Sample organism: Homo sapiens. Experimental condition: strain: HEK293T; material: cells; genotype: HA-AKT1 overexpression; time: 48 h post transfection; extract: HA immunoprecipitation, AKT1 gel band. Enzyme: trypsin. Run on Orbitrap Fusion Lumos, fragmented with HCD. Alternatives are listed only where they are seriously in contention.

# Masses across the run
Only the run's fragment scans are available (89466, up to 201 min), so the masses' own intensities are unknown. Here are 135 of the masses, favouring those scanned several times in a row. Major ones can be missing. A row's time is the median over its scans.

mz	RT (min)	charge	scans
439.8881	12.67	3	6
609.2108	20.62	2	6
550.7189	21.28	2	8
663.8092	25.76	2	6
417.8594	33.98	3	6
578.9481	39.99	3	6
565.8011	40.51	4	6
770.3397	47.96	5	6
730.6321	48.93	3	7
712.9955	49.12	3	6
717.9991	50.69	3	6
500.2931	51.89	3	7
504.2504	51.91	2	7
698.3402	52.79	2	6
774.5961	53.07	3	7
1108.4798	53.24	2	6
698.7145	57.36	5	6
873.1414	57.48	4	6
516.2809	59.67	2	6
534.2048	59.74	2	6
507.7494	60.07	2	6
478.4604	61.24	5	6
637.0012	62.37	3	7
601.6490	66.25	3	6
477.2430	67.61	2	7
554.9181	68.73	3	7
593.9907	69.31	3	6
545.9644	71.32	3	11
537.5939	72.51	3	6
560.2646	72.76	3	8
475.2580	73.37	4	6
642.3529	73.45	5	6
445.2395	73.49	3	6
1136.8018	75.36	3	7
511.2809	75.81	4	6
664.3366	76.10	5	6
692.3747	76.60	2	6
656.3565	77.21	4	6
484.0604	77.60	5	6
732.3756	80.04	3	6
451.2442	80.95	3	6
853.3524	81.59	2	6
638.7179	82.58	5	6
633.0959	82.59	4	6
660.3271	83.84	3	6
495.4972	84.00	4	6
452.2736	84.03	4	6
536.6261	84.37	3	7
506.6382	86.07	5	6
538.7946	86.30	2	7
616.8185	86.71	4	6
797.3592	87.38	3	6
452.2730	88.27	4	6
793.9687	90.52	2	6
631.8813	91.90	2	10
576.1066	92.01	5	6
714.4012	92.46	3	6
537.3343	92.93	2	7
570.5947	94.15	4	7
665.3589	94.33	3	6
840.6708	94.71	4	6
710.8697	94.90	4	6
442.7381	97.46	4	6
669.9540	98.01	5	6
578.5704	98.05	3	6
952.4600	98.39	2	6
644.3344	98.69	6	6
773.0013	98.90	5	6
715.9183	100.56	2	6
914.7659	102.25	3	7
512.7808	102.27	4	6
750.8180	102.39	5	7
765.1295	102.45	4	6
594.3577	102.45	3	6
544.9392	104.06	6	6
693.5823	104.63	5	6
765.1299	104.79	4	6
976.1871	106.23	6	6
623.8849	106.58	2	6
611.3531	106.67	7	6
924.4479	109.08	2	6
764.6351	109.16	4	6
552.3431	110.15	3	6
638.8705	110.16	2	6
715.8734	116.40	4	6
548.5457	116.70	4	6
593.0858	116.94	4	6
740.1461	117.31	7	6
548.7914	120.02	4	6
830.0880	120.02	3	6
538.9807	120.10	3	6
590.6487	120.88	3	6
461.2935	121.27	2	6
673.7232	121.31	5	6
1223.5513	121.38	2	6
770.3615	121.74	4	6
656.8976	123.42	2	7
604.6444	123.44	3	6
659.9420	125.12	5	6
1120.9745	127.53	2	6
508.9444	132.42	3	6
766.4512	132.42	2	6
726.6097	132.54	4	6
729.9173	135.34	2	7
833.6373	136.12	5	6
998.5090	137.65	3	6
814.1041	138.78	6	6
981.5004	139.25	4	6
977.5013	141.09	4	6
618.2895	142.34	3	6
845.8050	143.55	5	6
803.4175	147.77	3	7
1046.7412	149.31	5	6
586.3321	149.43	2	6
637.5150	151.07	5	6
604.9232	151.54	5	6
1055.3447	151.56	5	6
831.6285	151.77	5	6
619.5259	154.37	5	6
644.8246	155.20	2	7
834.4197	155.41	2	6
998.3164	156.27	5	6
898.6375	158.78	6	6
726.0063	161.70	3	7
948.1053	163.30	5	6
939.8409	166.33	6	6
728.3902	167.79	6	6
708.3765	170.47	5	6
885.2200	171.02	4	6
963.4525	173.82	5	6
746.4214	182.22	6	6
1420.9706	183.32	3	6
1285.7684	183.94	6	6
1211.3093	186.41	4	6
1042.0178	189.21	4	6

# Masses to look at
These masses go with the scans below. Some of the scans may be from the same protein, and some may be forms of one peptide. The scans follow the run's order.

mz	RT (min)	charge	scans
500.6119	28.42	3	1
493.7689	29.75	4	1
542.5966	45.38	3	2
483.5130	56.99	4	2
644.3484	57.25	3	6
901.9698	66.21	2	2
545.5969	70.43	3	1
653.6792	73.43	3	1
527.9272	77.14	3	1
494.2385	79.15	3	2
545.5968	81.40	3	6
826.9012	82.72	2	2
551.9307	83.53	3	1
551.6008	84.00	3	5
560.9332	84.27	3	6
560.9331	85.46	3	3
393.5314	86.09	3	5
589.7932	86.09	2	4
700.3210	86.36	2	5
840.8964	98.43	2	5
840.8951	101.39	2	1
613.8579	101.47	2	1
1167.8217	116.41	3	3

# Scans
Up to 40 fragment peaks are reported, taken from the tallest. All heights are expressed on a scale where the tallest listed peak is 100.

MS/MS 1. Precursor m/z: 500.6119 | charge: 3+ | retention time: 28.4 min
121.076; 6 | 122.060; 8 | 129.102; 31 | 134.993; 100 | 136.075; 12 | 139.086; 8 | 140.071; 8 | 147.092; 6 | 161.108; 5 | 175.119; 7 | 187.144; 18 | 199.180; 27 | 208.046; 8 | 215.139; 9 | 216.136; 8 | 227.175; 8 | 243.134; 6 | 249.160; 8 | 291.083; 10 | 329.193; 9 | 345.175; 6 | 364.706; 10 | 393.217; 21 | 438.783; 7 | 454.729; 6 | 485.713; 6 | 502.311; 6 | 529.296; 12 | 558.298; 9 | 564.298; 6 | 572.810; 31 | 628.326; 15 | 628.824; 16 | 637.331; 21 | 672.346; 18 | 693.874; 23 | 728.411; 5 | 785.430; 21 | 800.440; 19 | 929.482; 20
Matched peaks: 175.119 (y1 +R) | 329.193 (y3 +GP) | 558.298 (y5 +TQ) | 672.346 (y6 +N) | 800.440 (y7 +K) | 929.482 (y8 +E) | 529.296 (y9^2 +K) | 572.810 (y10^2 +S) | 637.331 (y11^2 +E) | 693.874 (y12^2 +L) | 227.175 (b2 +IL) | 564.298 (y10-NH3^2) | 628.326 (y11-H2O^2) | 628.824 (y11-NH3^2) | 199.180 (a2) | 215.139 (internal LE-CO) | 216.136 (internal SK) | 243.134 (internal LE) | 345.175 (internal ESK)
Ranking:
- ILESKEKNTQGPR [secure, 99%]
Source protein: GTP-binding protein 4 (GTPBP4, Q9BZE4)

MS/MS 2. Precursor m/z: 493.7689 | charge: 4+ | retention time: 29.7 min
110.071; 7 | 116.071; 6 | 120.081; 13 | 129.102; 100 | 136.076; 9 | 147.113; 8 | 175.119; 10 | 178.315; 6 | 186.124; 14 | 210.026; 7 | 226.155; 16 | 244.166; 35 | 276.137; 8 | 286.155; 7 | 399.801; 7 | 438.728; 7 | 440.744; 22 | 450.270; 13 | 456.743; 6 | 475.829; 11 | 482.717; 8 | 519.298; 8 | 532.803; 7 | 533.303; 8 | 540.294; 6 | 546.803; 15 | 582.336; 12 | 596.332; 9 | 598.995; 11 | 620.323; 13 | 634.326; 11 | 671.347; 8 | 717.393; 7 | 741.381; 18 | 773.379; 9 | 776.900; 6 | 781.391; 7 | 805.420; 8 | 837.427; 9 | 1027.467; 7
Matched peaks: 147.113 (y1 +K) | 244.166 (y2 +P) | 519.298 (y4 +M(+15.99)K) | 634.326 (y5 +D) | 781.391 (y6 +F) | 773.379 (y13^2) | 837.427 (y14^2 +K) | 620.323 (y16^3 +GK) | 546.803 (b10^2) | 596.332 (b11^2 +V) | 129.102 (y1-H2O) | 226.155 (y2-H2O) | 717.393 (y6-CH4SO) | 671.347 (y11-H2O^2) | 741.381 (y13-CH4SO^2) | 110.071 (Imm-H) | 120.081 (Imm-F)
Ranking:
- LGKKGEADRHVFDM(+15.99)KPK [secure, 99%]
Source protein: GTP-binding protein 4 (GTPBP4, Q9BZE4)

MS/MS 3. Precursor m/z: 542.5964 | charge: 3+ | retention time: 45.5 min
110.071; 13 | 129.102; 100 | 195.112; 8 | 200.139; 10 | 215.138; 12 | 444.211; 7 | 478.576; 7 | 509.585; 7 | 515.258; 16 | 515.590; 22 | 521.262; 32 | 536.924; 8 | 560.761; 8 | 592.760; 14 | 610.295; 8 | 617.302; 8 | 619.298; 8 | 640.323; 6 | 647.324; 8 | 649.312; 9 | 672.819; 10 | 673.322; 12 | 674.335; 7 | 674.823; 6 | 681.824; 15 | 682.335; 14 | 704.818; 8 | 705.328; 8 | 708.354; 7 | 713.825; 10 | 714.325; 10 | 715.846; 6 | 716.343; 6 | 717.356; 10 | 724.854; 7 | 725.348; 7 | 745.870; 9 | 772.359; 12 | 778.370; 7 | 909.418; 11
Matched peaks: 195.112 (y3^2 +VDR) | 717.356 (y6 +QAE) | 610.295 (y11^2) | 909.418 (b8) | 619.298 (b11^2 +QAE) | 536.924 (precursor-NH3^3)
Ranking:
- YKDESSKAQAEVDR [uncertain, 60%]
Source protein: ELKS/Rab6-interacting/CAST family member 1 (ERC1, Q8IUD2), if the peptide is right

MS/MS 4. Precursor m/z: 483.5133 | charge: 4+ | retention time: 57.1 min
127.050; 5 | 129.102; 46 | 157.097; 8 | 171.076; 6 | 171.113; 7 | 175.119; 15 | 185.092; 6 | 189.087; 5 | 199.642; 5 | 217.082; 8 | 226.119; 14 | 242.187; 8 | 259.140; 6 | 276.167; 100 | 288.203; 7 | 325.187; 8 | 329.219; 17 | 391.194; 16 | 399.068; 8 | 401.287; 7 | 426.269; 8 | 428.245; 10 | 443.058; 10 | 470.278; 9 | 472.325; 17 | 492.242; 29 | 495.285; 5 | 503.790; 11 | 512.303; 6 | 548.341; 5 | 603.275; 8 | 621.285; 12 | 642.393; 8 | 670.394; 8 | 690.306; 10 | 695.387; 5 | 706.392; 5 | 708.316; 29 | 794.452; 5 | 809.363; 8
Matched peaks: 175.119 (y1 +R) | 276.167 (y2 +T) | 391.194 (y3 +D) | 492.242 (y4 +T) | 621.285 (y5 +E) | 708.316 (y6 +S) | 809.363 (y7 +T) | 242.187 (b2 +KL) | 329.219 (b3 +S) | 426.269 (b4 +P) | 670.394 (b6 +PF) | 512.303 (b9^2 +KPQ) | 259.140 (y2-NH3) | 603.275 (y5-H2O) | 690.306 (y6-H2O) | 503.790 (b9-NH3^2) | 157.097 (internal SP-CO) | 171.076 (internal TS-H2O) | 185.092 (internal SP) | 189.087 (internal TS) | 217.082 (internal SE) | 226.119 (internal PQ) | 325.187 (internal PQV) | 470.278 (internal PPFK) | 695.387 (internal PPFKPQ)
Ranking:
- KLSPPFKPQVTSETDTR [secure, 99%]
Source protein: RAC-alpha serine/threonine-protein kinase (AKT1, P31749)

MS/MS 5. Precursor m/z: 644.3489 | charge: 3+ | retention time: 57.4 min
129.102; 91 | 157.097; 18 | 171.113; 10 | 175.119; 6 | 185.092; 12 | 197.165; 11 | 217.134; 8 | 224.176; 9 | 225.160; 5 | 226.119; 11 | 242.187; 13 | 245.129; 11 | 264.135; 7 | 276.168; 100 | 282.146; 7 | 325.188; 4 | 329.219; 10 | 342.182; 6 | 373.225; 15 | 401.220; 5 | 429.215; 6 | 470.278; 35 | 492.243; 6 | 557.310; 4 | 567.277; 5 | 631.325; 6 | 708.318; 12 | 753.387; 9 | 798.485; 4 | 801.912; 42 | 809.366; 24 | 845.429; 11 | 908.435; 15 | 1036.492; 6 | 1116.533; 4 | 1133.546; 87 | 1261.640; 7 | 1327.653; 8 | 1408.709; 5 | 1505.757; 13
The same neutral mass as scan 4, at another charge and at about the same time. Recurring here: scan 4's b2, b3, y1, y2, y4, y6 and y7.
Matched peaks: 175.119 (y1 +R) | 276.168 (y2 +T) | 492.243 (y4 +TD) | 708.318 (y6 +SE) | 809.366 (y7 +T) | 908.435 (y8 +V) | 1036.492 (y9 +Q) | 1133.546 (y10 +P) | 567.277 (y10^2) | 1261.640 (y11 +K) | 631.325 (y11^2) | 1408.709 (y12 +F) | 1505.757 (y13 +P) | 753.387 (y13^2) | 801.912 (y14^2 +P) | 845.429 (y15^2 +S) | 242.187 (b2 +KL) | 329.219 (b3 +S) | 798.485 (b7) | 224.176 (b2-H2O) | 225.160 (b2-NH3) | 157.097 (internal SP-CO) | 185.092 (internal SP) | 217.134 (internal PF-CO) | 226.119 (internal PQ) | 245.129 (internal PF) | 264.135 (internal SPP-H2O) | 282.146 (internal SPP) | 325.188 (internal PQV) | 342.182 (internal PPF) | 373.225 (internal PFK) | 429.215 (internal SPPF) | 470.278 (internal PPFK)
Ranking:
- KLSPPFKPQVTSETDTR [secure, 99%]
Source protein: RAC-alpha serine/threonine-protein kinase (AKT1, P31749)

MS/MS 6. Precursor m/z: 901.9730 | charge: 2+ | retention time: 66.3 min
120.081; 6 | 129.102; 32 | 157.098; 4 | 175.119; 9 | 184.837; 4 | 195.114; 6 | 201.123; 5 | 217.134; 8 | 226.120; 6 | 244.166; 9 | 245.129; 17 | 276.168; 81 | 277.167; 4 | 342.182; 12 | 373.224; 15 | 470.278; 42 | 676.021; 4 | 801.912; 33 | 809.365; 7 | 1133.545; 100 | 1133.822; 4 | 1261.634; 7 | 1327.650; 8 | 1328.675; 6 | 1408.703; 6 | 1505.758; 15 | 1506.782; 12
Against scan 4, the neutral mass is about 128.09 Da lighter. Shared peaks include scan 4's y1, y2 and y7. Shifted by that mass: scan 4's b3 to 201.123 (b2 here).
Matched peaks: 175.119 (y1 +R) | 276.168 (y2 +T) | 809.365 (y7) | 1133.545 (y10 +PQV) | 1261.634 (y11 +K) | 1408.703 (y12 +F) | 1505.758 (y13 +P) | 801.912 (y14^2 +P) | 201.123 (b2 +LS) | 195.114 (internal PP) | 217.134 (internal PF-CO) | 226.120 (internal PQ) | 245.129 (internal PF) | 342.182 (internal PPF) | 373.224 (internal PFK) | 470.278 (internal PPFK) | 120.081 (Imm-F)
Ranking:
- LSPPFKPQVTSETDTR [secure, 99%]
Source protein: RAC-alpha serine/threonine-protein kinase (AKT1, P31749)

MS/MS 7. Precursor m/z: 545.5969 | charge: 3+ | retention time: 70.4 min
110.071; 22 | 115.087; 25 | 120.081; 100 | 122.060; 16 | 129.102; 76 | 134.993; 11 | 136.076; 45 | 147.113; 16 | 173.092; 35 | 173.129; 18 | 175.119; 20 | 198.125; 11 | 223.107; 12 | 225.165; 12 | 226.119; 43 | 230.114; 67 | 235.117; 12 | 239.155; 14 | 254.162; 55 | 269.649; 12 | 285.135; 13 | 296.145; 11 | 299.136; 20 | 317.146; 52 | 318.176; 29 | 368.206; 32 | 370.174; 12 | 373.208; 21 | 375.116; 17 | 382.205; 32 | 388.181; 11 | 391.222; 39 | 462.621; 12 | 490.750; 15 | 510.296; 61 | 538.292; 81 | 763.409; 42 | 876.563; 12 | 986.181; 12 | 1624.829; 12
Matched peaks: 173.092 (y2 +T(-18.01)A) | 230.114 (y3 +G) | 317.146 (y4 +S) | 388.181 (y5 +A) | 254.162 (b2 +RP) | 391.222 (b3 +H) | 538.292 (b4 +F) | 269.649 (b4^2) | 318.176 (b5^2 +P) | 763.409 (b6 +Q) | 382.205 (b6^2) | 299.136 (y4-H2O) | 370.174 (y5-H2O) | 373.208 (b3-H2O) | 490.750 (b8-NH3^2) | 510.296 (a4) | 198.125 (internal PQ-CO) | 226.119 (internal PQ) | 285.135 (internal HF) | 110.071 (Imm-H) | 120.081 (Imm-F) | 136.076 (Imm-Y)
Ranking:
- RPHFPQFSYSASGT(-18.01)A [uncertain, 55%]
- RPHFPQFSYSAS(-18.01)GTA [outside chance, 30%]
Source protein: RAC-alpha serine/threonine-protein kinase (AKT1, P31749)

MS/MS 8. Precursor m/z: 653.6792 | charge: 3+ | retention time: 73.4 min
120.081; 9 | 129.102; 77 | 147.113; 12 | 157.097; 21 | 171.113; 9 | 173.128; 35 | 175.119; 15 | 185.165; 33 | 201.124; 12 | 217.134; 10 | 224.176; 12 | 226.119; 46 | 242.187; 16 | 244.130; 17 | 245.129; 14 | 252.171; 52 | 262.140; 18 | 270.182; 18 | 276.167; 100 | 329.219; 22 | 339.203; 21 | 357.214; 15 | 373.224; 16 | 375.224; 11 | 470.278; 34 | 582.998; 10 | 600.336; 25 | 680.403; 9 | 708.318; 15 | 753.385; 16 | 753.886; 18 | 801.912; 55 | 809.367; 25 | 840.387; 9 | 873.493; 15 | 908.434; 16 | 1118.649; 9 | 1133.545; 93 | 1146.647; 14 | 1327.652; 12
Relative to scan 5, this peptide measures about 27.99 Da heavier. Recurring here: scan 5's y1, y2, y6, y7, y8, y10, y13^2 and y14^2. Moved by the same mass: scan 5's b3 to 357.214.
Matched peaks: 175.119 (y1 +R) | 276.167 (y2 +T) | 708.318 (y6) | 809.367 (y7 +T) | 908.434 (y8 +V) | 1133.545 (y10 +PQ) | 753.385 (y13^2 +PFK) | 801.912 (y14^2 +P) | 242.187 (b2 +KL) | 357.214 (b3 +S(+27.99)) | 224.176 (b2-H2O) | 339.203 (b3-H2O) | 329.219 (a3) | 173.128 (internal VT-CO) | 201.124 (internal VT) | 217.134 (internal PF-CO) | 226.119 (internal PQ) | 245.129 (internal PF) | 373.224 (internal PFK) | 470.278 (internal PPFK) | 120.081 (Imm-F) | 753.886 (y13^2+i)
Ranking:
- KLS(+27.99)PPFKPQVTSETDTR [uncertain, 50%]
- (+27.99)-KLSPPFKPQVTSETDTR [outside chance, 30%]
- K(+27.99)LSPPFKPQVTSETDTR [outside chance, 5%]
Source protein: RAC-alpha serine/threonine-protein kinase (AKT1, P31749)

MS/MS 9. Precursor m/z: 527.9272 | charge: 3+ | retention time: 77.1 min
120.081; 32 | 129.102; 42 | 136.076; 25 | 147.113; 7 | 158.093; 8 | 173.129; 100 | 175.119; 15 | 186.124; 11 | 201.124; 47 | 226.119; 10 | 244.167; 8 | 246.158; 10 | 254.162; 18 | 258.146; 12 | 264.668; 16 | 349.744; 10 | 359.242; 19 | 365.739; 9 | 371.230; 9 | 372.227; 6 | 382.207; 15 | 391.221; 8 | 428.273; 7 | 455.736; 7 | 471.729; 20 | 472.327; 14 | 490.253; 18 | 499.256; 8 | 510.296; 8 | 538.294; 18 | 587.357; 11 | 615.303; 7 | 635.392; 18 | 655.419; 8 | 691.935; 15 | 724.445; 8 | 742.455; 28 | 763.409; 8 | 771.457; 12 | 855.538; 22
Matched peaks: 254.162 (b2 +RP) | 391.221 (b3 +H) | 538.294 (b4 +F) | 763.409 (b6 +PQ) | 382.207 (b6^2) | 455.736 (b7^2 +F) | 499.256 (b8^2 +S) | 490.253 (b8-H2O^2) | 615.303 (b10-H2O^2) | 510.296 (a4) | 120.081 (Imm-F) | 136.076 (Imm-Y)
Ranking:
- RPHFPQFSYSASGT [uncertain, 45%]
Source protein: RAC-alpha serine/threonine-protein kinase (AKT1, P31749), if the peptide is right

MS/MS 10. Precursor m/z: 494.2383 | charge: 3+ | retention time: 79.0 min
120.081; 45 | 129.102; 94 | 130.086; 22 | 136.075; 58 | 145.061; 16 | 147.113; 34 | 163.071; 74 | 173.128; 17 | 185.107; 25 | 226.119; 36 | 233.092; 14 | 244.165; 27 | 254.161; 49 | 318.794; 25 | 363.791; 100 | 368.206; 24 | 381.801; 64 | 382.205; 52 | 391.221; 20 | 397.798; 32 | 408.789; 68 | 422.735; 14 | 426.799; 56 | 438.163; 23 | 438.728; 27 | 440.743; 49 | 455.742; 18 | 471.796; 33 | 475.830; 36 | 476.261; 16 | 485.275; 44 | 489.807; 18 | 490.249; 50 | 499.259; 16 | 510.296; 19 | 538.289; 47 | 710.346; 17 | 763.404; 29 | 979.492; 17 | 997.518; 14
Matched peaks: 163.071 (y2 +SG) | 254.161 (b2 +RP) | 391.221 (b3 +H) | 538.289 (b4 +F) | 763.404 (b6 +PQ) | 382.205 (b6^2) | 455.742 (b7^2 +F) | 499.259 (b8^2 +S) | 145.061 (y2-H2O) | 979.492 (b8-H2O) | 490.249 (b8-H2O^2) | 510.296 (a4) | 120.081 (Imm-F) | 136.075 (Imm-Y)
Ranking:
- RPHFPQFSYSASG [secure, 99%]
Source protein: RAC-alpha serine/threonine-protein kinase (AKT1, P31749) (or a close relative)

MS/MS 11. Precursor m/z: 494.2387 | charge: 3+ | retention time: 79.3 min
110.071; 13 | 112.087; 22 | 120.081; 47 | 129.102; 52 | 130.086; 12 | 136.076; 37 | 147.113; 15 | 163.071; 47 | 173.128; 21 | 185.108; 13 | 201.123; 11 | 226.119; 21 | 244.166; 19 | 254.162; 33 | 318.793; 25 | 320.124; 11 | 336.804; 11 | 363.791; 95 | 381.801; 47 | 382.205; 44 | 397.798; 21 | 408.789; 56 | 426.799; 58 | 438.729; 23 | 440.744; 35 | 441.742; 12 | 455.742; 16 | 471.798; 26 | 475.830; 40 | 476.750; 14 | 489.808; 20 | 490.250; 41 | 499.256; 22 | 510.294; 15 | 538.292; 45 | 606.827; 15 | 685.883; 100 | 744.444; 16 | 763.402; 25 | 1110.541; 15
The same precursor as scan 10 and at about the same time. Shared peaks include scan 10's b2, b4, b6, b6^2, b7^2, b8^2 and y2.
Matched peaks: 163.071 (y2 +SG) | 254.162 (b2 +RP) | 538.292 (b4 +HF) | 763.402 (b6 +PQ) | 382.205 (b6^2) | 455.742 (b7^2 +F) | 499.256 (b8^2 +S) | 490.250 (b8-H2O^2) | 510.294 (a4) | 110.071 (Imm-H) | 112.087 (Imm-R-NH3) | 120.081 (Imm-F) | 136.076 (Imm-Y)
Ranking:
- RPHFPQFSYSASG [secure, 99%]
Source protein: RAC-alpha serine/threonine-protein kinase (AKT1, P31749) (or a close relative)

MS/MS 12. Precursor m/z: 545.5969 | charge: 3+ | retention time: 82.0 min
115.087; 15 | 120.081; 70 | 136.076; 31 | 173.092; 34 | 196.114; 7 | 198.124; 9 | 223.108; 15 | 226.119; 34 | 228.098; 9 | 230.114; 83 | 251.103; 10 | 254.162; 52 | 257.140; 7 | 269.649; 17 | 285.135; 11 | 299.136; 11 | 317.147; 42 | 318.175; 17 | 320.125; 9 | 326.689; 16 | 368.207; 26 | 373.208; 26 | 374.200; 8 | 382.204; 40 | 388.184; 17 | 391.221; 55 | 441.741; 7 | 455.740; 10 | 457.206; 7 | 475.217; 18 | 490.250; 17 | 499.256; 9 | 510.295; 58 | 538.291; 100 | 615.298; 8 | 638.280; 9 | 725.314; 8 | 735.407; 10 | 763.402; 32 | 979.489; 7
Matched peaks: 173.092 (y2 +T(-18.01)A) | 230.114 (y3 +G) | 317.147 (y4 +S) | 388.184 (y5 +A) | 475.217 (y6 +S) | 638.280 (y7 +Y) | 725.314 (y8 +S) | 254.162 (b2 +RP) | 391.221 (b3 +H) | 196.114 (b3^2) | 538.291 (b4 +F) | 269.649 (b4^2) | 318.175 (b5^2 +P) | 763.402 (b6 +Q) | 382.204 (b6^2) | 455.740 (b7^2 +F) | 499.256 (b8^2 +S) | 299.136 (y4-H2O) | 457.206 (y6-H2O) | 373.208 (b3-H2O) | 979.489 (b8-H2O) | 490.250 (b8-H2O^2) | 615.298 (b10-H2O^2) | 510.295 (a4) | 735.407 (a6) | 198.124 (internal PQ-CO) | 223.108 (internal SY-CO) | 226.119 (internal PQ) | 228.098 (internal SGT(-18.01)) | 251.103 (internal SY) | 257.140 (internal HF-CO) | 285.135 (internal HF) | 120.081 (Imm-F) | 136.076 (Imm-Y)
Ranking:
- RPHFPQFSYSASGT(-18.01)A [outside chance, 35%]
- RPHFPQFSYS(-18.01)ASGTA [outside chance, 20%]
- RPHFPQFSYSAS(-18.01)GTA [outside chance, 20%]
- RPHFPQFS(-18.01)YSASGTA [outside chance, 10%]
Source protein: RAC-alpha serine/threonine-protein kinase (AKT1, P31749)

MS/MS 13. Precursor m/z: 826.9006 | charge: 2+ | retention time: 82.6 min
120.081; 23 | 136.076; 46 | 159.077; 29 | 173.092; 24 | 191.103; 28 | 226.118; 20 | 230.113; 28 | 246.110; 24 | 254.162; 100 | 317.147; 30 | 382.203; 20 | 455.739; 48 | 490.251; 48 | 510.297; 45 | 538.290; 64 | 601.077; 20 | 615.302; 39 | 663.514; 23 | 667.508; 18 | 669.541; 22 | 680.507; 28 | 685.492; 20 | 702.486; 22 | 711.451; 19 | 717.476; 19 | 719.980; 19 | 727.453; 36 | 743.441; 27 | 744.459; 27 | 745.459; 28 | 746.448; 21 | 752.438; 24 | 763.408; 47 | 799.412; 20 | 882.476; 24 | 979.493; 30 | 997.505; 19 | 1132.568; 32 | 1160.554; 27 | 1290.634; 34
Compared with scan 11, the neutral mass is about 172.09 Da heavier. Recurring here: scan 11's b2, b4, b6 and b7^2.
Matched peaks: 191.103 (y2 +TA) | 254.162 (b2 +RP) | 538.290 (b4 +HF) | 763.408 (b6 +PQ) | 455.739 (b7^2 +F) | 997.505 (b8 +S) | 1160.554 (b9 +Y) | 173.092 (y2-H2O) | 230.113 (y3-H2O) | 317.147 (y4-H2O) | 979.493 (b8-H2O) | 490.251 (b8-H2O^2) | 615.302 (b10-H2O^2) | 510.297 (a4) | 1132.568 (a9) | 159.077 (internal SA) | 226.118 (internal PQ) | 246.110 (internal SAS) | 120.081 (Imm-F) | 136.076 (Imm-Y)
Ranking:
- RPHFPQFSYSASGTA [secure, 99%]
Source protein: RAC-alpha serine/threonine-protein kinase (AKT1, P31749)

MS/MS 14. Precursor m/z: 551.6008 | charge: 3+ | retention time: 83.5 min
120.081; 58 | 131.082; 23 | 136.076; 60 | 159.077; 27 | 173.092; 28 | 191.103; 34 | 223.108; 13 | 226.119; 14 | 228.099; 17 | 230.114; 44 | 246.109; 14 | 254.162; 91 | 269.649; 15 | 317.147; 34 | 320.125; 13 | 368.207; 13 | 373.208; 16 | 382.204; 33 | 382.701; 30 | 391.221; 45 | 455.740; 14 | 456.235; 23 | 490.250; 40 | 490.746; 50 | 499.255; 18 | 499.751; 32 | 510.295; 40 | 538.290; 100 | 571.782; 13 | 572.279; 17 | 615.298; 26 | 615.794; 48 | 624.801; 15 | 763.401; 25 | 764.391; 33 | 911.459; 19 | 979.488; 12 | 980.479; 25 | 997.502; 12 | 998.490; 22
The same neutral mass as scan 13, at another charge. Shared peaks include scan 13's b2, b4, b6, b7^2, b8 and y2.
Matched peaks: 191.103 (y2 +TA) | 254.162 (b2 +RP) | 391.221 (b3 +H) | 538.290 (b4 +F) | 269.649 (b4^2) | 763.401 (b6 +PQ) | 382.204 (b6^2) | 455.740 (b7^2 +F) | 997.502 (b8 +S) | 499.255 (b8^2) | 173.092 (y2-H2O) | 230.114 (y3-H2O) | 317.147 (y4-H2O) | 373.208 (b3-H2O) | 979.488 (b8-H2O) | 980.479 (b8-NH3) | 490.250 (b8-H2O^2) | 490.746 (b8-NH3^2) | 571.782 (b9-H2O^2) | 572.279 (b9-NH3^2) | 615.298 (b10-H2O^2) | 615.794 (b10-NH3^2) | 510.295 (a4) | 131.082 (internal SA-CO) | 159.077 (internal SA) | 226.119 (internal PQ) | 228.099 (internal SAS-H2O) | 246.109 (internal SAS) | 120.081 (Imm-F) | 136.076 (Imm-Y)
Ranking:
- RPHFPQFSYSASGTA [secure, 99%]
Source protein: RAC-alpha serine/threonine-protein kinase (AKT1, P31749)

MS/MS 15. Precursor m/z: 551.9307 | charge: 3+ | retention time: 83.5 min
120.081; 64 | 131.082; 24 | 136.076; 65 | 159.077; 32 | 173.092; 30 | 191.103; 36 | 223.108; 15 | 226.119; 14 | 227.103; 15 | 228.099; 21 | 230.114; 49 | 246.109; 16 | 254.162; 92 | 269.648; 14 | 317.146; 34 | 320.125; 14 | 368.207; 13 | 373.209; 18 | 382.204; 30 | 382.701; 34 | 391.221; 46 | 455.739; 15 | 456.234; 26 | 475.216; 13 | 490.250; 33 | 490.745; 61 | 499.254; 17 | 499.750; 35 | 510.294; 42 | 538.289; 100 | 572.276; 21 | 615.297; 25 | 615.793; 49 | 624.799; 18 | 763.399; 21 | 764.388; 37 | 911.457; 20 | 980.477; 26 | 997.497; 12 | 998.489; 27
Against scan 13, the neutral mass is about 0.98 Da heavier. Recurring here: that scan's b2, b4 and y2. Shifted by that mass, divided by the ion's charge: that scan's b6 to 764.388, b7^2 to 456.234, b8 to 998.489.
Matched peaks: 191.103 (y2 +TA) | 254.162 (b2 +RP) | 391.221 (b3 +H) | 538.289 (b4 +F) | 269.648 (b4^2) | 764.388 (b6 +PQ(+0.98)) | 382.701 (b6^2) | 911.457 (b7 +F) | 456.234 (b7^2) | 998.489 (b8 +S) | 499.750 (b8^2) | 624.799 (b10^2 +YS) | 173.092 (y2-H2O) | 230.114 (y3-H2O) | 317.146 (y4-H2O) | 475.216 (y6-H2O) | 373.209 (b3-H2O) | 980.477 (b8-H2O) | 490.745 (b8-H2O^2) | 572.276 (b9-H2O^2) | 615.793 (b10-H2O^2) | 510.294 (a4) | 131.082 (internal SA-CO) | 159.077 (internal SA) | 227.103 (internal PQ(+0.98)) | 228.099 (internal SAS-H2O) | 246.109 (internal SAS) | 120.081 (Imm-F) | 136.076 (Imm-Y)
Ranking:
- RPHFPQ(+0.98)FSYSASGTA [probable, 95%]
Source protein: RAC-alpha serine/threonine-protein kinase (AKT1, P31749)

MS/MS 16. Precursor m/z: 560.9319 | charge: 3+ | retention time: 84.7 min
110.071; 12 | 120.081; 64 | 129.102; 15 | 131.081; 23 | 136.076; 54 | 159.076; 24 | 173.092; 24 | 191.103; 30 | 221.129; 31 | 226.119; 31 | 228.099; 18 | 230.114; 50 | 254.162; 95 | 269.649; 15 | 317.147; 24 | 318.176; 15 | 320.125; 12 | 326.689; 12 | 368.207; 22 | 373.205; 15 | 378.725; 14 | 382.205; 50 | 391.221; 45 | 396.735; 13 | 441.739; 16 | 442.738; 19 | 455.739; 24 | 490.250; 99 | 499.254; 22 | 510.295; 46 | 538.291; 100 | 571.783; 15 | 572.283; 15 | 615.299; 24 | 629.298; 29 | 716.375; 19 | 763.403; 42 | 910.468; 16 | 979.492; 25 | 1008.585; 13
Matched peaks: -
Ranking: no confident match

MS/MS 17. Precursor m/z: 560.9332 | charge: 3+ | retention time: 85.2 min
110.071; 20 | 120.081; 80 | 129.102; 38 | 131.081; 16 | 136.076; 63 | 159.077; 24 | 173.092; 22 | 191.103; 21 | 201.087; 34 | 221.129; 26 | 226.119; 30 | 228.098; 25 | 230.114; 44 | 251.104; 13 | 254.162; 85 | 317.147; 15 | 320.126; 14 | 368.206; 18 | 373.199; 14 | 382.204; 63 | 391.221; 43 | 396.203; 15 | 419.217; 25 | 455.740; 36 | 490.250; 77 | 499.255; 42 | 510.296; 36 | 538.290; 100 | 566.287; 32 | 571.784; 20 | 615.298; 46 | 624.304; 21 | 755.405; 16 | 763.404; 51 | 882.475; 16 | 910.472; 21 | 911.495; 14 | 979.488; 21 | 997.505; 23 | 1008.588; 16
Matched peaks: -
Ranking: no peptide assigned

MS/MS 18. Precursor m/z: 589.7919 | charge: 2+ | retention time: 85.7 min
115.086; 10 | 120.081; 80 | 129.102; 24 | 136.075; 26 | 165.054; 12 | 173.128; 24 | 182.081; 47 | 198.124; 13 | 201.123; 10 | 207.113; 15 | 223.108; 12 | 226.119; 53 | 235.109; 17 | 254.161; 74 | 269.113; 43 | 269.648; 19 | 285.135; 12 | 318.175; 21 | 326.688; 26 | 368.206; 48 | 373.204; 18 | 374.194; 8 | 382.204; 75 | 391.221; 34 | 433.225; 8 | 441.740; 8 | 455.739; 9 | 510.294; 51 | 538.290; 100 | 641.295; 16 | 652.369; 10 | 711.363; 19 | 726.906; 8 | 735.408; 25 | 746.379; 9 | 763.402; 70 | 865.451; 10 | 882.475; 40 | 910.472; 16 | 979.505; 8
Relative to scan 10, the neutral mass is about 302.12 Da lighter. The peaks in common include that scan's b2, b3, b4, b6, b6^2 and b7^2.
Matched peaks: 182.081 (y1 +Y) | 269.113 (y2 +S) | 641.295 (y5 +PQF) | 254.161 (b2 +RP) | 391.221 (b3 +H) | 538.290 (b4 +F) | 269.648 (b4^2) | 318.175 (b5^2 +P) | 763.402 (b6 +Q) | 382.204 (b6^2) | 910.472 (b7 +F) | 455.739 (b7^2) | 374.194 (b3-NH3) | 746.379 (b6-NH3) | 510.294 (a4) | 735.408 (a6) | 882.475 (a7) | 198.124 (internal PQ-CO) | 207.113 (internal FS-CO) | 226.119 (internal PQ) | 235.109 (internal FS) | 285.135 (internal HF) | 120.081 (Imm-F) | 136.075 (Imm-Y)
Ranking:
- RPHFPQFSY [secure, 99%]
Source protein: RAC-alpha serine/threonine-protein kinase (AKT1, P31749) (or a close relative)

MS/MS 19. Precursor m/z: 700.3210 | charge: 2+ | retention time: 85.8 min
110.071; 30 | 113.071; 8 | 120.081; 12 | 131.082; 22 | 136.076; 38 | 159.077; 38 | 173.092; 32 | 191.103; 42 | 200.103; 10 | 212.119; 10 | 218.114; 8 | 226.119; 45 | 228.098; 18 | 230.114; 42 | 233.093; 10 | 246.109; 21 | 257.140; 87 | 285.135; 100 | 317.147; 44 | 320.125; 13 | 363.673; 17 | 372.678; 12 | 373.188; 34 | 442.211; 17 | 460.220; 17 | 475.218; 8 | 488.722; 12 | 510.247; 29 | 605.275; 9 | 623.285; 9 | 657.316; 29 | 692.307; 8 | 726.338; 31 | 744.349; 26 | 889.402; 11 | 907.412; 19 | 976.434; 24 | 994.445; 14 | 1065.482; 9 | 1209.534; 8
Compared with scan 14, the neutral mass is about 253.15 Da lighter. Recurring here: that scan's y2. Shifted by that mass, divided by the ion's charge: that scan's b4 to 285.135 (b2 here), b6 to 510.247 (b4 here), b8 to 744.349 (b6 here), b8^2 to 372.678 (b6^2 here).
Matched peaks: 191.103 (y2 +TA) | 285.135 (b2 +HF) | 510.247 (b4 +PQ) | 657.316 (b5 +F) | 744.349 (b6 +S) | 372.678 (b6^2) | 907.412 (b7 +Y) | 994.445 (b8 +S) | 1065.482 (b9 +A) | 1209.534 (b11 +SG) | 605.275 (b11^2) | 173.092 (y2-H2O) | 230.114 (y3-H2O) | 317.147 (y4-H2O) | 475.218 (y6-H2O) | 726.338 (b6-H2O) | 363.673 (b6-H2O^2) | 889.402 (b7-H2O) | 976.434 (b8-H2O) | 488.722 (b8-H2O^2) | 257.140 (a2) | 131.082 (internal SA-CO) | 159.077 (internal SA) | 226.119 (internal PQ) | 228.098 (internal SAS-H2O) | 246.109 (internal SAS) | 373.188 (internal FPQ) | 460.220 (internal PQFS) | 623.285 (internal PQFSY) | 110.071 (Imm-H) | 120.081 (Imm-F) | 136.076 (Imm-Y)
Ranking:
- HFPQFSYSASGTA [secure, 99%]
Source protein: RAC-alpha serine/threonine-protein kinase (AKT1, P31749)

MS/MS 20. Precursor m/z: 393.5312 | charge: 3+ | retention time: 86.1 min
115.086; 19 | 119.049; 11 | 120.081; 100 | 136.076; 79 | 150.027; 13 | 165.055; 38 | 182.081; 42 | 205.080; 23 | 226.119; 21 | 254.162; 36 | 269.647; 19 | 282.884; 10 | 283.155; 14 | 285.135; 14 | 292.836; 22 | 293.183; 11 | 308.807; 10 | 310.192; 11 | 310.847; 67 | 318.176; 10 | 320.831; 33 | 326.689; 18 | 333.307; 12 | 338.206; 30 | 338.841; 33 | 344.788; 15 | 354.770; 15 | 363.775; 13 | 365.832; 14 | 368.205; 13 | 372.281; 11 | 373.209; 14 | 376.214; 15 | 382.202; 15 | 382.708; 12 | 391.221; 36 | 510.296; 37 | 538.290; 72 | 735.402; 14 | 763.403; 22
The same neutral mass as scan 18, in a different charge state and at about the same time. The peaks in common include scan 18's b2, b3, b4, b4^2, b5^2, b6, b6^2 and y1.
Matched peaks: 182.081 (y1 +Y) | 254.162 (b2 +RP) | 391.221 (b3 +H) | 538.290 (b4 +F) | 269.647 (b4^2) | 318.176 (b5^2 +P) | 763.403 (b6 +Q) | 382.202 (b6^2) | 373.209 (b3-H2O) | 510.296 (a4) | 735.402 (a6) | 226.119 (internal PQ) | 285.135 (internal HF) | 120.081 (Imm-F) | 136.076 (Imm-Y)
Ranking:
- RPHFPQFSY [secure, 99%]
Source protein: RAC-alpha serine/threonine-protein kinase (AKT1, P31749) (or a close relative)

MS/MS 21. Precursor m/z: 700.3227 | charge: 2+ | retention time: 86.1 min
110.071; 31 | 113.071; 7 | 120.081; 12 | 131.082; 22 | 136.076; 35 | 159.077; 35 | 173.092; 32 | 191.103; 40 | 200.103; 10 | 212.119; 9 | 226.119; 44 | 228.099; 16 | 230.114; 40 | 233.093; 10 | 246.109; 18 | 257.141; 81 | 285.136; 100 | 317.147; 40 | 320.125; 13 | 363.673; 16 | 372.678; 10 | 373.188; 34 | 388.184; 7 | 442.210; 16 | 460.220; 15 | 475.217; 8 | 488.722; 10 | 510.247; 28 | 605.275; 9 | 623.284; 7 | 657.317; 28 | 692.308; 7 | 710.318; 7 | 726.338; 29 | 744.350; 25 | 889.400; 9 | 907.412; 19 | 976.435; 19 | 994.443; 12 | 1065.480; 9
The same precursor as scan 19 and at about the same time. Shared peaks include that scan's b5, b6, b6^2, b7, b8, b9, b11^2 and y2.
Matched peaks: 191.103 (y2 +TA) | 285.136 (b2 +HF) | 510.247 (b4 +PQ) | 657.317 (b5 +F) | 744.350 (b6 +S) | 372.678 (b6^2) | 907.412 (b7 +Y) | 994.443 (b8 +S) | 1065.480 (b9 +A) | 605.275 (b11^2 +SG) | 173.092 (y2-H2O) | 230.114 (y3-H2O) | 317.147 (y4-H2O) | 388.184 (y5-H2O) | 475.217 (y6-H2O) | 726.338 (b6-H2O) | 363.673 (b6-H2O^2) | 889.400 (b7-H2O) | 976.435 (b8-H2O) | 488.722 (b8-H2O^2) | 257.141 (a2) | 131.082 (internal SA-CO) | 159.077 (internal SA) | 226.119 (internal PQ) | 228.099 (internal SAS-H2O) | 246.109 (internal SAS) | 373.188 (internal FPQ) | 460.220 (internal PQFS) | 623.284 (internal PQFSY) | 710.318 (internal PQFSYS) | 110.071 (Imm-H) | 120.081 (Imm-F) | 136.076 (Imm-Y)
Ranking:
- HFPQFSYSASGTA [secure, 99%]
Source protein: RAC-alpha serine/threonine-protein kinase (AKT1, P31749)

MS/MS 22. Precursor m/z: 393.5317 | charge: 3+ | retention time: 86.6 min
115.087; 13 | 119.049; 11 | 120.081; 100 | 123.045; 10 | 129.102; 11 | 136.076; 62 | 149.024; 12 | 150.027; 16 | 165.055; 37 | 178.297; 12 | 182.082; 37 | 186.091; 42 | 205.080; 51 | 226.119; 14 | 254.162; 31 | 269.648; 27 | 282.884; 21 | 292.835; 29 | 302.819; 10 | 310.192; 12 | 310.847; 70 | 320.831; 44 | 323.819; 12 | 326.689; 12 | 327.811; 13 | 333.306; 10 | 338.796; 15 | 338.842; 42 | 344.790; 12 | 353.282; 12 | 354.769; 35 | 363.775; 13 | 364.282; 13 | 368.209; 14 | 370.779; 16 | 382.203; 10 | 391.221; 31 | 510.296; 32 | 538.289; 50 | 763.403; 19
Same precursor as scan 20. Recurring here: that scan's b2, b3, b4, b4^2, b6, b6^2 and y1.
Matched peaks: 182.082 (y1 +Y) | 254.162 (b2 +RP) | 391.221 (b3 +H) | 538.289 (b4 +F) | 269.648 (b4^2) | 763.403 (b6 +PQ) | 382.203 (b6^2) | 510.296 (a4) | 120.081 (Imm-F) | 136.076 (Imm-Y)
Ranking:
- RPHFPQFSY [secure, 98%]
Source protein: RAC-alpha serine/threonine-protein kinase (AKT1, P31749) (or a close relative)

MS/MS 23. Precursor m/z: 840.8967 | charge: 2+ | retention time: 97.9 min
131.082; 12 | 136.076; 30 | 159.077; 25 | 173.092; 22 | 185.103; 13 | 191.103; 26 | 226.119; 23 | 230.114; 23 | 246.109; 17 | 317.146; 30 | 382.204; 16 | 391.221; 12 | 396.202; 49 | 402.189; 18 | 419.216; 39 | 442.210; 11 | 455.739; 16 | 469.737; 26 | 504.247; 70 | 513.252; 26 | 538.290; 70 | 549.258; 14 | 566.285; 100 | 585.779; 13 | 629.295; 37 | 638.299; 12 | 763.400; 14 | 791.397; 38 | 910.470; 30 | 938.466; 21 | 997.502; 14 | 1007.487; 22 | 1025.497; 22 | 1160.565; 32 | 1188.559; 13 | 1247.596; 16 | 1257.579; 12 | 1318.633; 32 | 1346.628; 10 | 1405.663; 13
Compared with scan 13, this peptide measures about 27.99 Da heavier. Shared peaks include that scan's y2. Shifted by that mass, divided by the ion's charge: that scan's b4 to 566.285, b6 to 791.397, b7^2 to 469.737, b8 to 1025.497, b9 to 1188.559.
Matched peaks: 191.103 (y2 +TA) | 185.103 (b1 +(+27.99)-R) | 419.216 (b3 +PH) | 566.285 (b4 +F) | 791.397 (b6 +PQ) | 938.466 (b7 +F) | 469.737 (b7^2) | 1025.497 (b8 +S) | 513.252 (b8^2) | 1188.559 (b9 +Y) | 638.299 (b10^2 +S) | 1346.628 (b11 +A) | 173.092 (y2-H2O) | 230.114 (y3-H2O) | 317.146 (y4-H2O) | 402.189 (b3-NH3) | 549.258 (b4-NH3) | 1007.487 (b8-H2O) | 504.247 (b8-H2O^2) | 585.779 (b9-H2O^2) | 1257.579 (b10-H2O) | 629.295 (b10-H2O^2) | 391.221 (a3) | 538.290 (a4) | 763.400 (a6) | 910.470 (a7) | 997.502 (a8) | 1160.565 (a9) | 1318.633 (a11) | 131.082 (internal SA-CO) | 159.077 (internal SA) | 226.119 (internal PQ) | 246.109 (internal SAS) | 136.076 (Imm-Y)
Ranking:
- (+27.99)-RPHFPQFSYSASGTA [probable, 90%]
Source protein: RAC-alpha serine/threonine-protein kinase (AKT1, P31749)

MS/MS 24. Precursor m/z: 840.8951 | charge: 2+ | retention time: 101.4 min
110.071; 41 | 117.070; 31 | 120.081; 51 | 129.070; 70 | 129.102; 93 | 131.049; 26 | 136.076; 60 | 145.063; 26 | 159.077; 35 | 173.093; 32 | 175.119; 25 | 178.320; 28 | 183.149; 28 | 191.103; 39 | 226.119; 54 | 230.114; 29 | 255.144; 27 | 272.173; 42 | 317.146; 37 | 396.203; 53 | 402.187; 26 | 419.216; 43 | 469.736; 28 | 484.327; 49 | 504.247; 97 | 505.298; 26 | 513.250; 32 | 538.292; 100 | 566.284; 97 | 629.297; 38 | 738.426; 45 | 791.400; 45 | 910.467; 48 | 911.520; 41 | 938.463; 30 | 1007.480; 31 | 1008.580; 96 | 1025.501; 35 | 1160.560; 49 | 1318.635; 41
Matched peaks: 191.103 (y2 +TA) | 419.216 (b3 +(+27.99)-RPH) | 566.284 (b4 +F) | 791.400 (b6 +PQ) | 938.463 (b7 +F) | 469.736 (b7^2) | 1025.501 (b8 +S) | 513.250 (b8^2) | 173.093 (y2-H2O) | 230.114 (y3-H2O) | 317.146 (y4-H2O) | 402.187 (b3-NH3) | 1007.480 (b8-H2O) | 504.247 (b8-H2O^2) | 629.297 (b10-H2O^2) | 538.292 (a4) | 910.467 (a7) | 159.077 (internal SA) | 226.119 (internal PQ) | 110.071 (Imm-H) | 120.081 (Imm-F) | 136.076 (Imm-Y)
Ranking:
- (+27.99)-RPHFPQFSYSASGTA [outside chance, 35%]
Source protein: RAC-alpha serine/threonine-protein kinase (AKT1, P31749), if the peptide is right

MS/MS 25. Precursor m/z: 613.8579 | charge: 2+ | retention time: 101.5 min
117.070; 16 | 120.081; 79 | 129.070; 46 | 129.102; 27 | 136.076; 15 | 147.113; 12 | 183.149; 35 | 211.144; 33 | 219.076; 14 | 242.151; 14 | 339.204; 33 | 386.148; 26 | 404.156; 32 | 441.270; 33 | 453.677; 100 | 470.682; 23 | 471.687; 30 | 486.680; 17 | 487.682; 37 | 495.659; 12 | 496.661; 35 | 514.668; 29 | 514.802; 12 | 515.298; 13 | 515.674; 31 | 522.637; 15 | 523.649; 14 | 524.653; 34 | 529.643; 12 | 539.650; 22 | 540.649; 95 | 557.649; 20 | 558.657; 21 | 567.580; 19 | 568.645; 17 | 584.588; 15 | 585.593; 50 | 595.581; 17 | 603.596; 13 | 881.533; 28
Matched peaks: -
Ranking: no reliable match

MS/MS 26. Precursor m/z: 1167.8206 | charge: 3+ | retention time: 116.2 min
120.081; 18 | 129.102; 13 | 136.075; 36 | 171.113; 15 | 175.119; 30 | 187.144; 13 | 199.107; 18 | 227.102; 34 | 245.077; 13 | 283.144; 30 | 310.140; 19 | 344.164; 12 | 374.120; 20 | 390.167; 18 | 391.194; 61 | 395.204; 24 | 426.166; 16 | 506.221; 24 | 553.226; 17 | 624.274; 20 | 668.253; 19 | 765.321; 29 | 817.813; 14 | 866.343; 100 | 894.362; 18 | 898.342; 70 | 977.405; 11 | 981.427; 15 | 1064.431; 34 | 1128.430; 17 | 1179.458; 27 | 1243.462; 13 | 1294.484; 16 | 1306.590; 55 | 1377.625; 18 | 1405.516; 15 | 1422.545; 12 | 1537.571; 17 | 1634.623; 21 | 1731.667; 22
Matched peaks: 175.119 (y1 +R) | 391.194 (y3 +SE) | 506.221 (y4 +D) | 765.321 (y6 +C(+57.02)V) | 894.362 (y7 +E) | 1128.430 (y9 +SM(+15.99)) | 1243.462 (y10 +D) | 898.342 (y15^2) | 1064.431 (y27^3) | 426.166 (b3 +YFD) | 977.405 (y8-CH4SO) | 1179.458 (y10-CH4SO) | 1294.484 (y11-CH4SO) | 1422.545 (y12-CH4SO) | 1537.571 (y13-CH4SO) | 1634.623 (y14-CH4SO) | 1731.667 (y15-CH4SO) | 866.343 (y15-CH4SO^2) | 283.144 (a2) | 310.140 (internal PPD) | 374.120 (internal DEE) | 553.226 (internal PPDQD) | 668.253 (internal PPDQDD) | 120.081 (Imm-F) | 136.075 (Imm-Y)
Ranking:
- YFDEEFTAQM(+15.99)ITITPPDQDDSM(+15.99)EC(+57.02)VDSER [probable, 90%]
Source protein: RAC-alpha serine/threonine-protein kinase (AKT1, P31749)

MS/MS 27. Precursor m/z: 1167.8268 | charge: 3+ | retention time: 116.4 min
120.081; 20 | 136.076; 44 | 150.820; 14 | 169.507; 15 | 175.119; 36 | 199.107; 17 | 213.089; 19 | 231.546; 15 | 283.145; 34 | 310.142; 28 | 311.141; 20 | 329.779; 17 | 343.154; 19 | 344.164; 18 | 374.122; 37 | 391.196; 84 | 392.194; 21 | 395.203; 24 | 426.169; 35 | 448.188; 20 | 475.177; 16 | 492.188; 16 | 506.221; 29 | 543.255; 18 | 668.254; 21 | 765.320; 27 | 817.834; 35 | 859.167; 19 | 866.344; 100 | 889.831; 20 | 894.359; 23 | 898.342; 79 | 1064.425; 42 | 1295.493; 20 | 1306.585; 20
The same precursor as scan 26 and at about the same time. Recurring here: that scan's b3, y1, y3, y4, y6, y7 and y15^2.
Matched peaks: 175.119 (y1 +R) | 391.196 (y3 +SE) | 506.221 (y4 +D) | 765.320 (y6 +C(+57.02)V) | 894.359 (y7 +E) | 898.342 (y15^2) | 311.141 (b2 +YF) | 426.169 (b3 +D) | 866.344 (y15-CH4SO^2) | 889.831 (y15-NH3^2) | 283.145 (a2) | 199.107 (internal TP) | 213.089 (internal PD) | 310.142 (internal PPD) | 374.122 (internal DEE) | 448.188 (internal TAQM(+15.99)) | 668.254 (internal PPDQDD) | 120.081 (Imm-F) | 136.076 (Imm-Y)
Ranking:
- YFDEEFTAQM(+15.99)ITITPPDQDDSM(+15.99)EC(+57.02)VDSER [probable, 90%]
Source protein: RAC-alpha serine/threonine-protein kinase (AKT1, P31749)

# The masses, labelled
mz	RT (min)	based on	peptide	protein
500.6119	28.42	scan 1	ILESKEKNTQGPR	GTPBP4
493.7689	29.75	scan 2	LGKKGEADRHVFDM(+15.99)KPK	GTPBP4
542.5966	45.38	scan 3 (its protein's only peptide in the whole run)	YKDESSKAQAEVDR (uncertain)	ERC1, if the peptide is right (rests on one peptide)
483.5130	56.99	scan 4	KLSPPFKPQVTSETDTR	AKT1
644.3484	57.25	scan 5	KLSPPFKPQVTSETDTR	AKT1
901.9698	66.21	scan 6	LSPPFKPQVTSETDTR	AKT1
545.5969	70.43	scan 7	RPHFPQFSYSASGT(-18.01)A (site uncertain)	AKT1
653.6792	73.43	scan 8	KLS(+27.99)PPFKPQVTSETDTR (site uncertain)	AKT1
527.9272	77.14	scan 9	RPHFPQFSYSASGT (only a guess)	AKT1, if the peptide is right
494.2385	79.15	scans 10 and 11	RPHFPQFSYSASG	AKT1 (or a close relative)
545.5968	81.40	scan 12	RPHFPQFSYSASGT(-18.01)A (site uncertain)	AKT1
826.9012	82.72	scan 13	RPHFPQFSYSASGTA	AKT1
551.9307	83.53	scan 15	RPHFPQ(+0.98)FSYSASGTA	AKT1
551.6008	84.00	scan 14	RPHFPQFSYSASGTA	AKT1
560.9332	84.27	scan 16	unlabelled	-
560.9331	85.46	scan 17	unlabelled	-
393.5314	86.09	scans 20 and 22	RPHFPQFSY	AKT1 (or a close relative)
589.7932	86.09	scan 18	RPHFPQFSY	AKT1 (or a close relative)
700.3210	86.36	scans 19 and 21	HFPQFSYSASGTA	AKT1
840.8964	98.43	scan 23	(+27.99)-RPHFPQFSYSASGTA	AKT1
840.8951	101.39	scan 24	(+27.99)-RPHFPQFSYSASGTA (only a guess)	AKT1, if the peptide is right
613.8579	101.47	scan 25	unlabelled	-
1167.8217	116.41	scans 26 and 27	YFDEEFTAQM(+15.99)ITITPPDQDDSM(+15.99)EC(+57.02)VDSER	AKT1

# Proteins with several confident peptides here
- Scans 1 and 2: 2 peptides of GTP-binding protein 4 (GTPBP4, Q9BZE4). These scans cover residues 495-507 and 603-619 of its 634 residues.
- Scans 4, 5, 6, 7, 8, 10, 11, 12, 13, 14, 15, 18, 19, 20, 21, 22, 23, 26 and 27: 7 peptides of RAC-alpha serine/threonine-protein kinase (AKT1, P31749). These scans cover residues 420-480 of its 480 residues. 2 of the peptides could also come from a close relative. Scans 9 and 24 may belong here too.